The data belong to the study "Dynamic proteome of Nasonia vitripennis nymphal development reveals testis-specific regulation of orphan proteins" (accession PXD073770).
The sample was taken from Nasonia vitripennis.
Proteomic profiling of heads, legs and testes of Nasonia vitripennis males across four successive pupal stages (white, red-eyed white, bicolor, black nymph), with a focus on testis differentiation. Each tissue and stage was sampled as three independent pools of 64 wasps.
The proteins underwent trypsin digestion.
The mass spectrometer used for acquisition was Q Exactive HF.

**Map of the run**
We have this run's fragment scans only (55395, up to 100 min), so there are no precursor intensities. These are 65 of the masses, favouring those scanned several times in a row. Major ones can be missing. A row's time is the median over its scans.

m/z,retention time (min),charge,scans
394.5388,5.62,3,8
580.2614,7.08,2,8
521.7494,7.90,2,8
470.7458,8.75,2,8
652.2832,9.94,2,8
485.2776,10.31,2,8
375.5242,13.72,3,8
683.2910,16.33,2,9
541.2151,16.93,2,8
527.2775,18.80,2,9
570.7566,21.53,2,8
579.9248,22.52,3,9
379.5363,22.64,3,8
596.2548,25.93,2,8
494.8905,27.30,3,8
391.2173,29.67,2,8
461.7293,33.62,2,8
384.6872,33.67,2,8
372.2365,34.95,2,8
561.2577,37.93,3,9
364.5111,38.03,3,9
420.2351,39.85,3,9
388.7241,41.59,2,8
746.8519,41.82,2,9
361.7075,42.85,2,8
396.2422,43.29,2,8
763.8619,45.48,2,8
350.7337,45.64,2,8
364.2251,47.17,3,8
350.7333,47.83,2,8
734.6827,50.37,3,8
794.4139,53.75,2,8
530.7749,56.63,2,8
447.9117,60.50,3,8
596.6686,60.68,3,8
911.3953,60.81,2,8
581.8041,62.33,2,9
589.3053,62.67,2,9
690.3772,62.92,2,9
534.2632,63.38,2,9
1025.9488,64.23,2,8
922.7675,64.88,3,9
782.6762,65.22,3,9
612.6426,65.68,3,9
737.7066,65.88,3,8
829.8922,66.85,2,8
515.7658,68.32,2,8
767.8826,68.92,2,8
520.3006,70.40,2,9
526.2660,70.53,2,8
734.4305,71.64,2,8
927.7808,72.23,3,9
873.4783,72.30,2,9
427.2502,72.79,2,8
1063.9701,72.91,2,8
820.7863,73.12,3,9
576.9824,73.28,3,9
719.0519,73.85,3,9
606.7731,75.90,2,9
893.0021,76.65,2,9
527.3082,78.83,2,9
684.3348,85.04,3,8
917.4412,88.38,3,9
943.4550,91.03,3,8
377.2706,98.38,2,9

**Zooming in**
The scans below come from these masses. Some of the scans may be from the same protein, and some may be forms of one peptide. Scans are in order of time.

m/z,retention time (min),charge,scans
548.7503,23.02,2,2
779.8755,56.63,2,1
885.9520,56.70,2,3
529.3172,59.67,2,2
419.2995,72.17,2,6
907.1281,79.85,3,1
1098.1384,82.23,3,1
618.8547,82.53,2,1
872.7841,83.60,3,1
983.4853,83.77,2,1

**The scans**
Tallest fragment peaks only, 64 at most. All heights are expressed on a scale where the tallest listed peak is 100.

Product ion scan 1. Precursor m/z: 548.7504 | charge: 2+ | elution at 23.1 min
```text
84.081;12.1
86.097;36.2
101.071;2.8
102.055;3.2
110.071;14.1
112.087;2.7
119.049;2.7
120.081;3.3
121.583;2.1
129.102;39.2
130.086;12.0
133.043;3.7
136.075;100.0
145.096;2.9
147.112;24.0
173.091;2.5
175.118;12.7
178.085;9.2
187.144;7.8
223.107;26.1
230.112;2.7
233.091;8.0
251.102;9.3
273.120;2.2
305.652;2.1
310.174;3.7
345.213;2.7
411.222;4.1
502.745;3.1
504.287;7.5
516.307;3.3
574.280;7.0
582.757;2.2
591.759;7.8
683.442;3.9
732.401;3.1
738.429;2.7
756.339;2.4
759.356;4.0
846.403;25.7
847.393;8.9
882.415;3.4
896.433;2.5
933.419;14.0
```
Leading candidate: YSSGQYTYK
Certainty: 99%
Ion assignments:
mz,ion
84.081,imm. K-NH3
101.071,imm. Q
129.102,y1-H2O
130.086,y1-NH3
136.075,imm. Y
147.112,y1
223.107,a2
233.091,b2-H2O
251.102,b2
273.120,internal SGQ
310.174,y2
411.222,y3
574.280,y4
759.356,y6
846.403,y7
933.419,y8

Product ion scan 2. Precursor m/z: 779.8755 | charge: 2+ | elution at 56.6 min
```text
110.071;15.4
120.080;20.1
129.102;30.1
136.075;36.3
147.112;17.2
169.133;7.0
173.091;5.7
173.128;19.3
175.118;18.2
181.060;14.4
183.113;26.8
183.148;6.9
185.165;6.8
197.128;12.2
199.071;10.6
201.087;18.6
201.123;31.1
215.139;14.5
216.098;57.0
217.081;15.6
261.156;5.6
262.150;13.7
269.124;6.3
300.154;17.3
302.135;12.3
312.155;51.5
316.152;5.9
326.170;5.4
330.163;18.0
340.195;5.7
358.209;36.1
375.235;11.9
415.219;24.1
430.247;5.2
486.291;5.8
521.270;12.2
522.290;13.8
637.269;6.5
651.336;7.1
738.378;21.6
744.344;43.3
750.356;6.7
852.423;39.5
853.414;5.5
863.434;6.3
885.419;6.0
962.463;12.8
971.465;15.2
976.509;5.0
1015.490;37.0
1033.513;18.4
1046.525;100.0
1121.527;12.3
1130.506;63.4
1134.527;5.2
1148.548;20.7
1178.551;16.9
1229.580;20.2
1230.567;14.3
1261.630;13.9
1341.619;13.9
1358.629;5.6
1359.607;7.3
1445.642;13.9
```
Leading candidate: ISEVDYNSEFISR
Certainty: 99%
Ion assignments:
mz,ion
120.080,imm. F
136.075,imm. Y
173.128,a2
175.118,y1
183.113,b2-H2O
199.071,internal SE-H2O
201.123,b2
217.081,internal SE
262.150,y2
312.155,b3-H2O
316.152,internal SEV
330.163,b3
358.209,y3-NH3
375.235,y3
651.336,y5
738.378,y6
852.423,y7
1015.490,y8
1130.506,y9
1229.580,y10
1341.619,y11-NH3
1358.629,y11
1445.642,y12

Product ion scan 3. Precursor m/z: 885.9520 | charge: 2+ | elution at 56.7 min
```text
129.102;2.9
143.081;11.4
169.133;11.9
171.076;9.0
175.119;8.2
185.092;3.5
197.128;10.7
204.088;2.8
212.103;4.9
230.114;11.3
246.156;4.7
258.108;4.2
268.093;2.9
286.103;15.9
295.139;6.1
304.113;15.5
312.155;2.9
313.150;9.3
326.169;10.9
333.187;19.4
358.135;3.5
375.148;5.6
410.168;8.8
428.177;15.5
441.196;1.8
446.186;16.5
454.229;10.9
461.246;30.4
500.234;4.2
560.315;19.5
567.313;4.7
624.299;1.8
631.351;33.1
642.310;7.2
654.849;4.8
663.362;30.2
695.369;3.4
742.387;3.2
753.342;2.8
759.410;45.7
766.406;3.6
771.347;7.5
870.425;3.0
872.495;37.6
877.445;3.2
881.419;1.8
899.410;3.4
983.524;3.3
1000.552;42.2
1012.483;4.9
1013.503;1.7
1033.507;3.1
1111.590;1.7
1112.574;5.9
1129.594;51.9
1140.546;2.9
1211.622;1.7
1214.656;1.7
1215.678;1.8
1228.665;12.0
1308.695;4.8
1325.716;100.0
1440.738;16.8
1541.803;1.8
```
Leading candidate: AASTDPVEQLQAVQSAR
Certainty: 99%
Ion assignments:
mz,ion
143.081,b2
169.133,internal PV-CO
175.119,y1
197.128,internal PV
212.103,b3-H2O
230.114,b3
246.156,y2
258.108,internal EQ
286.103,internal STD-H2O
304.113,internal STD
312.155,internal DPV
313.150,b4-H2O
326.169,internal PVE
333.187,y3
375.148,internal ASTD
428.177,b5-H2O
441.196,internal DPVE
446.186,b5
454.229,internal PVEQ
461.246,y4
560.315,y5
567.313,internal PVEQL
624.299,b7-H2O
631.351,y6
642.310,b7
654.849,y12-NH3++
663.362,y12++
695.369,internal PVEQLQ
742.387,y7-NH3
753.342,b8-H2O
759.410,y7
771.347,b8
872.495,y8
877.445,precursor-NH3++
899.410,b9
983.524,y9-NH3
1000.552,y9
1111.590,y10-H2O
1112.574,y10-NH3
1129.594,y10
1140.546,b11
1228.665,y11
1308.695,y12-NH3
1325.716,y12
1440.738,y13
1541.803,y14

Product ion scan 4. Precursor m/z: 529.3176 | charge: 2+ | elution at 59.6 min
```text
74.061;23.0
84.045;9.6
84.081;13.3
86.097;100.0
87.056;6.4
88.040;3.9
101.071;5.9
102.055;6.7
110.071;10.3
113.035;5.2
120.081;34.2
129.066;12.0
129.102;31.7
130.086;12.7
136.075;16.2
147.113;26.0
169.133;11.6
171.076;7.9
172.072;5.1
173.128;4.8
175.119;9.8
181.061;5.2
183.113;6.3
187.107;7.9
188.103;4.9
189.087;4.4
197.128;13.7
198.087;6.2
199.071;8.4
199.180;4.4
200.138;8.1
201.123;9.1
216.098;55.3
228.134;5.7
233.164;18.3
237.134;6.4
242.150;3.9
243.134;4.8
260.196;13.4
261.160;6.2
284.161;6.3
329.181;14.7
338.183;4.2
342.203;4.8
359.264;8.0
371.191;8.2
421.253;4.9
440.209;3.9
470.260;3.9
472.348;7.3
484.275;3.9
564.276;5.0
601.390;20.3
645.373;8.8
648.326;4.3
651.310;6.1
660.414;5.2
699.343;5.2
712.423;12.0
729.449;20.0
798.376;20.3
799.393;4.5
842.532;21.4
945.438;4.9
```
Leading candidate: TNLQELVLK
Certainty: 99%
Ion assignments:
mz,ion
74.061,a1
84.045,imm. E-H2O
84.081,imm. K-NH3
86.097,imm. L/I
87.056,imm. N
101.071,imm. Q
102.055,imm. E
129.102,y1-H2O
130.086,y1-NH3
147.113,y1
188.103,a2
198.087,b2-H2O
199.071,b2-NH3
200.138,internal NL-CO
216.098,b2
228.134,internal NL
242.150,internal LQ
243.134,internal EL
260.196,y2
329.181,b3
342.203,internal ELV
359.264,y3
371.191,internal LQE
440.209,b4-NH3
470.260,internal QELV
472.348,y4
484.275,internal LQEL
601.390,y5
712.423,y6-NH3
729.449,y6
842.532,y7

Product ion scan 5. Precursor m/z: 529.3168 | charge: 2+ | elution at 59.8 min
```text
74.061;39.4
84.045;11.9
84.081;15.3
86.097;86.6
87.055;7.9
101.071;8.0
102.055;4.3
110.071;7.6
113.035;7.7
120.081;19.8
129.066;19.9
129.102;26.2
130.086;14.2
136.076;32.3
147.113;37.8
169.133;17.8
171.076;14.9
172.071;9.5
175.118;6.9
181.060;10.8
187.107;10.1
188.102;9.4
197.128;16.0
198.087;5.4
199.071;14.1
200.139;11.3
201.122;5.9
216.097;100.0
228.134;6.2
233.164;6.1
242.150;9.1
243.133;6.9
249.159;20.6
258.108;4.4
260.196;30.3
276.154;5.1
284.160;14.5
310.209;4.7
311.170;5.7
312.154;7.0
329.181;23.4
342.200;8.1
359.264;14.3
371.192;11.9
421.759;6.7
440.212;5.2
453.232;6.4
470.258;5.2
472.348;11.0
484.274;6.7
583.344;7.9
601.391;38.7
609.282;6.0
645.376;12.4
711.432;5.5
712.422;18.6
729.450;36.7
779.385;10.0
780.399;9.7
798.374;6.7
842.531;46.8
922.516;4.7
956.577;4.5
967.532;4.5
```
Same precursor as scan 4 and at about the same time. The peaks in common include that scan's b3, y1, y2, y3, y4, y5, y6 and y7.
Leading candidate: TNLQELVLK
Certainty: 99%
Ion assignments:
mz,ion
74.061,a1
84.045,imm. E-H2O
84.081,imm. K-NH3
86.097,imm. L/I
87.055,imm. N
101.071,imm. Q
102.055,imm. E
129.102,y1-H2O
130.086,y1-NH3
147.113,y1
188.102,a2
198.087,b2-H2O
199.071,b2-NH3
200.139,internal NL-CO
216.097,b2
228.134,internal NL
242.150,internal LQ
243.133,internal EL
258.108,internal QE
260.196,y2
311.170,b3-H2O
312.154,b3-NH3
329.181,b3
342.200,internal ELV
359.264,y3
371.192,internal LQE
440.212,b4-NH3
470.258,internal QELV
472.348,y4
484.274,internal LQEL
601.391,y5
711.432,y6-H2O
712.422,y6-NH3
729.450,y6
842.531,y7
956.577,y8

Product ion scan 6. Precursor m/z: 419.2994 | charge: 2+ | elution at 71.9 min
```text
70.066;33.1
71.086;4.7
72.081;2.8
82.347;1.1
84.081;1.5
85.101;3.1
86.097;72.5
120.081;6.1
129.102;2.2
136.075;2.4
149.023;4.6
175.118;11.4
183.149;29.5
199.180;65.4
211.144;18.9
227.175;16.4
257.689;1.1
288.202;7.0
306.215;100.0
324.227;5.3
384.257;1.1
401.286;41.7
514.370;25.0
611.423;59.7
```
Leading candidate: LLPLIIR
Certainty: 65%
Alternatives: IIPILLR (15%); none of these (20%)
The I/L forms fit the peaks equally well.
Ion assignments for the leading candidate:
mz,ion
70.066,imm. P
86.097,imm. L/I
175.118,y1
183.149,internal LP-CO
199.180,a2
211.144,internal LP
227.175,b2
257.689,y4++
288.202,y2
306.215,y5++
324.227,b3
384.257,y3-NH3
401.286,y3
514.370,y4
611.423,y5

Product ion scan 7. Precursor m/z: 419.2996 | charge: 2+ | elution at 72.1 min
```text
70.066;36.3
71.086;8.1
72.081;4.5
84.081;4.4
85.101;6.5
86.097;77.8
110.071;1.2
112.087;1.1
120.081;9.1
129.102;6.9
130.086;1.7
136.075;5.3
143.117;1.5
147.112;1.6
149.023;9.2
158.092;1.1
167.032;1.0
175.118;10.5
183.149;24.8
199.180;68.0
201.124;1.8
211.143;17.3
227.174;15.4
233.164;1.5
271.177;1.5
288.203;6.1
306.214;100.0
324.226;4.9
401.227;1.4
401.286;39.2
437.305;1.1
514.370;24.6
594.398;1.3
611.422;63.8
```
Leading candidate: LLPLIIR
Certainty: 65%
Alternatives: IIPILLR (15%); none of these (20%)
The I/L forms fit the peaks equally well.
Ion assignments for the leading candidate:
mz,ion
70.066,imm. P
86.097,imm. L/I
112.087,imm. R-NH3
158.092,y1-NH3
175.118,y1
183.149,internal LP-CO
199.180,a2
211.143,internal LP
227.174,b2
271.177,y2-NH3
288.203,y2
306.214,y5++
324.226,b3
401.286,y3
514.370,y4
594.398,y5-NH3
611.422,y5

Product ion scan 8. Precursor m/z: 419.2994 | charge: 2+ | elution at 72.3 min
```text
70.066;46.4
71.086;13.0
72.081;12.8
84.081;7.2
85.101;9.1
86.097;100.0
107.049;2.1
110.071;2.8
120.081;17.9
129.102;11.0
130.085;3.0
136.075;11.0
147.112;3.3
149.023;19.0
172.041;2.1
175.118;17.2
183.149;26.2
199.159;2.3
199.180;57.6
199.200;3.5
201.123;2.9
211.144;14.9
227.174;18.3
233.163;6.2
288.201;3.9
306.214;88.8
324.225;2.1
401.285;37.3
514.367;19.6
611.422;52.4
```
Leading candidate: LLPLIIR
Certainty: 65%
Alternatives: IIPILLR (10%); none of these (25%)
The I/L forms fit the peaks equally well.
Ion assignments for the leading candidate:
mz,ion
70.066,imm. P
86.097,imm. L/I
175.118,y1
183.149,internal LP-CO
199.180,a2
211.144,internal LP
227.174,b2
288.201,y2
306.214,y5++
324.225,b3
401.285,y3
514.367,y4
611.422,y5

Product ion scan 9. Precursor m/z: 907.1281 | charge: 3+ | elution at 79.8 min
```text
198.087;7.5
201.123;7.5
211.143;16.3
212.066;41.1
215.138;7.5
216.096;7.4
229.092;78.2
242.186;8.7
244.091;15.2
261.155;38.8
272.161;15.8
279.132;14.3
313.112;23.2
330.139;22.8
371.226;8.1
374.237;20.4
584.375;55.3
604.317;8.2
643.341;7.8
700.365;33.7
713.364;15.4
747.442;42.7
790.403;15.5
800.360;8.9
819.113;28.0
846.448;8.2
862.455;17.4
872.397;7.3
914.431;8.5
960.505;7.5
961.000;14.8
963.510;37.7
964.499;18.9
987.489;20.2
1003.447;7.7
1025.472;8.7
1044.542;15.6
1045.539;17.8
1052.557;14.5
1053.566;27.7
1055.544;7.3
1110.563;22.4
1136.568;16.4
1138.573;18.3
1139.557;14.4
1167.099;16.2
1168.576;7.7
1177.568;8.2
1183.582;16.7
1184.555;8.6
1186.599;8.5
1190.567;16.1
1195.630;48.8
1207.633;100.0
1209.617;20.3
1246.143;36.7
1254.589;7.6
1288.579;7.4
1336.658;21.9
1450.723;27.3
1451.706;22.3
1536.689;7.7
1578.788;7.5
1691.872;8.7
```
Leading candidate: NNTGGGEGIEVLKNEPFTDYPLLGGK
Certainty: 99%
Ion assignments:
mz,ion
198.087,internal NT-H2O
211.143,internal PL
212.066,b2-NH3
216.096,internal NT
229.092,b2
242.186,internal LK
244.091,internal NE
261.155,y3
313.112,b3-NH3
330.139,b3
374.237,y4
584.375,y6
604.317,y11++
747.442,y7
800.360,b9
846.448,y15++
862.455,y8
960.505,y17++
961.000,y17++ 13C
963.510,y9
1110.563,y10
1138.573,y21++
1167.099,y22++
1186.599,y23-H2O++
1195.630,y23++
1207.633,y11
1246.143,y24++
1336.658,y12
1450.723,y13
1578.788,y14
1691.872,y15

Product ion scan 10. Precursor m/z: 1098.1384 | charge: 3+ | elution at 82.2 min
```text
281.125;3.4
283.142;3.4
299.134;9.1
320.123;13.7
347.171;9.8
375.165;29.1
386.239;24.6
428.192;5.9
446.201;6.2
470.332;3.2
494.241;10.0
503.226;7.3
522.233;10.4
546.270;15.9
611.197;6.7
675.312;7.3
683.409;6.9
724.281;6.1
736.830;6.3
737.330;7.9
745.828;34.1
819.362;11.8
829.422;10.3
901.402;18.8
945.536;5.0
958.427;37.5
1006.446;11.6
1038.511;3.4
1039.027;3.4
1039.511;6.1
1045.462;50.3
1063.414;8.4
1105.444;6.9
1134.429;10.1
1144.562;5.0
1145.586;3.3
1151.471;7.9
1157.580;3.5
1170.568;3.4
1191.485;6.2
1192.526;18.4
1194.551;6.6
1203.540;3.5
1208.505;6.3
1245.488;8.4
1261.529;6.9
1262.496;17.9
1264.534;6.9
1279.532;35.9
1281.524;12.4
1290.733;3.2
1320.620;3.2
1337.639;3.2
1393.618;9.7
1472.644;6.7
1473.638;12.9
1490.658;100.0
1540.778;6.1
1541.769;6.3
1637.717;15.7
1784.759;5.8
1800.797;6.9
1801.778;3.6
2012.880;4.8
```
Leading candidate: no confident match

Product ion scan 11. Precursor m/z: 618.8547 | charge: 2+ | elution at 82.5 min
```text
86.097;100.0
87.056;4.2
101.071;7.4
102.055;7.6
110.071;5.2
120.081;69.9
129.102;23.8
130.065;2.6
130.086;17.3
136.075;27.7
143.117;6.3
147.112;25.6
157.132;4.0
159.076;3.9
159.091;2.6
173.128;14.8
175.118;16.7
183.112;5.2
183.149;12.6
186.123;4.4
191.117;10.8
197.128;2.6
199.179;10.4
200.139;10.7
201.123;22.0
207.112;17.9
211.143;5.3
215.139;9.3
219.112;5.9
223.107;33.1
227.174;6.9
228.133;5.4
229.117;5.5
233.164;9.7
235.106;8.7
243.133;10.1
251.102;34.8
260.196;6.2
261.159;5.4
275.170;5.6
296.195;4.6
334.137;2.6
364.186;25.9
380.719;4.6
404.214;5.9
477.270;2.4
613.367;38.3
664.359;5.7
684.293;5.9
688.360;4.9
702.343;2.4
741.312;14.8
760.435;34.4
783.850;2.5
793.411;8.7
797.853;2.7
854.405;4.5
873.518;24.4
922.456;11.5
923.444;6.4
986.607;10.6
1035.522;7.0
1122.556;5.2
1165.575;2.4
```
Leading candidate: SYLLFPVIER
Certainty: 98%
Ion assignments:
mz,ion
86.097,imm. L/I
102.055,imm. E
120.081,imm. F
136.075,imm. Y
175.118,y1
197.128,internal PV
199.179,internal LL-CO
215.139,internal IE-CO
223.107,a2
227.174,internal LL
233.164,internal LF-CO
243.133,internal IE
251.102,b2
261.159,internal LF
364.186,b3
380.719,y6++
477.270,b4
613.367,y5
760.435,y6
873.518,y7
986.607,y8

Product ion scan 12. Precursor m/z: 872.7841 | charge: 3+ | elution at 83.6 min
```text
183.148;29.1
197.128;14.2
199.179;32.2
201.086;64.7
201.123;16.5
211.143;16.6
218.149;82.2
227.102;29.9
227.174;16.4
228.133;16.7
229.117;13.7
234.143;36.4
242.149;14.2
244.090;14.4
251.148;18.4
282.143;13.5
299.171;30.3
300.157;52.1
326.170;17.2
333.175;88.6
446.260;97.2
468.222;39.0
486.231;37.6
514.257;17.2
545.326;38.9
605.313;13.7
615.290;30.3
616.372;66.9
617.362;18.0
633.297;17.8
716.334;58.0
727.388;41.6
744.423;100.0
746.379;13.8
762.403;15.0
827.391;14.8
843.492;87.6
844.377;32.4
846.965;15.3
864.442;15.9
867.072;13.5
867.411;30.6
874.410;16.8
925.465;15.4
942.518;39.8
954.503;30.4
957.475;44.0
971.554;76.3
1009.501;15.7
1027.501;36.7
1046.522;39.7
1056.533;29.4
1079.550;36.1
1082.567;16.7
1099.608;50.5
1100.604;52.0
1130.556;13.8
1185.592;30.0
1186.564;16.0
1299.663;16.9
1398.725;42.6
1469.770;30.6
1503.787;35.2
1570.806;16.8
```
Leading candidate: EAVWFLSNVTAGNQQQVQAVIDAK
Certainty: 99%
Ion assignments:
mz,ion
201.086,b2
201.123,y2-NH3
218.149,y2
228.133,internal QV
229.117,internal ID
282.143,b3-H2O
299.171,internal VQA
300.157,b3
333.175,y3
446.260,y4
468.222,b4-H2O
486.231,b4
545.326,y5
615.290,b5-H2O
616.372,y6
633.297,b5
727.388,y7-NH3
744.423,y7
746.379,b6
843.492,y8
971.554,y9
1046.522,b9
1082.567,y10-NH3
1099.608,y10
1100.604,y10 13C
1130.556,b10-NH3
1398.725,y13
1469.770,y14
1570.806,y15

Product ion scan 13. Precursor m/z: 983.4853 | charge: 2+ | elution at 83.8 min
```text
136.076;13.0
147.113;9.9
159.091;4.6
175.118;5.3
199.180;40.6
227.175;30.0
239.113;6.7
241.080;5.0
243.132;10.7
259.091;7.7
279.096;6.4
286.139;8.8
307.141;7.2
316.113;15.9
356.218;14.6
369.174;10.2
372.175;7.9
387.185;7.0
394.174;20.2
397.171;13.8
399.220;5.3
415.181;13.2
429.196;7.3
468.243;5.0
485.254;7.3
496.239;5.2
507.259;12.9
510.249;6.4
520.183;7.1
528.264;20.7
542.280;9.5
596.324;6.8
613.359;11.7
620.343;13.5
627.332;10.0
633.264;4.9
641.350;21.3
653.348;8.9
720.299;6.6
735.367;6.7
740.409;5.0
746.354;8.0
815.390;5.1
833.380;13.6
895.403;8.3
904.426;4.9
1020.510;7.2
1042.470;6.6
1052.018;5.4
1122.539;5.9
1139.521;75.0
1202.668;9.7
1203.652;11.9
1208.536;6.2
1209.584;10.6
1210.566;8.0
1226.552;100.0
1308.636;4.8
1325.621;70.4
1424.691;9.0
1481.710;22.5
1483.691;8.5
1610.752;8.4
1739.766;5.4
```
Leading candidate: LIEEGVVSPFC[Carbamidomethyl]DLLSC[Carbamidomethyl]K
Certainty: 99%
Ion assignments:
mz,ion
147.113,y1
199.180,a2
227.175,b2
241.080,internal EE-H2O
243.132,internal IE
259.091,internal EE
286.139,internal EGV
307.141,y2
316.113,internal EEG
356.218,b3
372.175,internal IEE
394.174,y3
415.181,internal EEGV
429.196,internal IEEG
485.254,b4
507.259,y4
520.183,internal PFC[Carbamidomethyl]D
542.280,b5
613.359,a6
620.343,y5
641.350,b6
735.367,y6
740.409,b7
746.354,internal PFC[Carbamidomethyl]DLL
895.403,y7
1042.470,y8
1139.521,y9
1208.536,y10-H2O
1226.552,y10
1325.621,y11
1424.691,y12
1481.710,y13
1610.752,y14

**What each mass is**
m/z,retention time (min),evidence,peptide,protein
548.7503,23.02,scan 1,YSSGQYTYK,Phosphatidylinositol transfer protein N-terminal domain-containing protein (A0A7M7GCT6)
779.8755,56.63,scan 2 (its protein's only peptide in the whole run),ISEVDYNSEFISR,Multifunctional methyltransferase subunit TRM112-like protein (A0A7M7G8Y6) (rests on one peptide)
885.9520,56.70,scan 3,AASTDPVEQLQAVQSAR,Importin subunit alpha (A0A7M7Q0I1)
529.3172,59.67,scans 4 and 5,TNLQELVLK,Importin subunit alpha (A0A7M7Q0I1)
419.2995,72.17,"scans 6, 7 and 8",LLPLIIR (uncertain),"Importin subunit alpha (A0A7M7Q0I1), if the peptide is right"
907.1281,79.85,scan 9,NNTGGGEGIEVLKNEPFTDYPLLGGK,Phosphatidylinositol transfer protein N-terminal domain-containing protein (A0A7M7GCT6)
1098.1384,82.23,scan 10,unassigned,-
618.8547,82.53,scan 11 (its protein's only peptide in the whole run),SYLLFPVIER,Lipid droplet-associated hydrolase (A0A7M7QS80) (rests on one peptide)
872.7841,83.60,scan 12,EAVWFLSNVTAGNQQQVQAVIDAK,Importin subunit alpha (A0A7M7Q0I1)
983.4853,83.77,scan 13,LIEEGVVSPFC[Carbamidomethyl]DLLSC[Carbamidomethyl]K,Importin subunit alpha (A0A7M7Q0I1)

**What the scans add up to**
- Scans 1 and 9: 2 peptides of Phosphatidylinositol transfer protein N-terminal domain-containing protein (100118122, A0A7M7GCT6). These scans cover residues 31-65 of its 271 residues.
- Scans 3, 4, 5, 12 and 13: 4 peptides of Importin subunit alpha (A0A7M7Q0I1). These scans cover residues 74-99, 348-371 and 410-426 of its 521 residues. Scans 6, 7 and 8 may belong here too.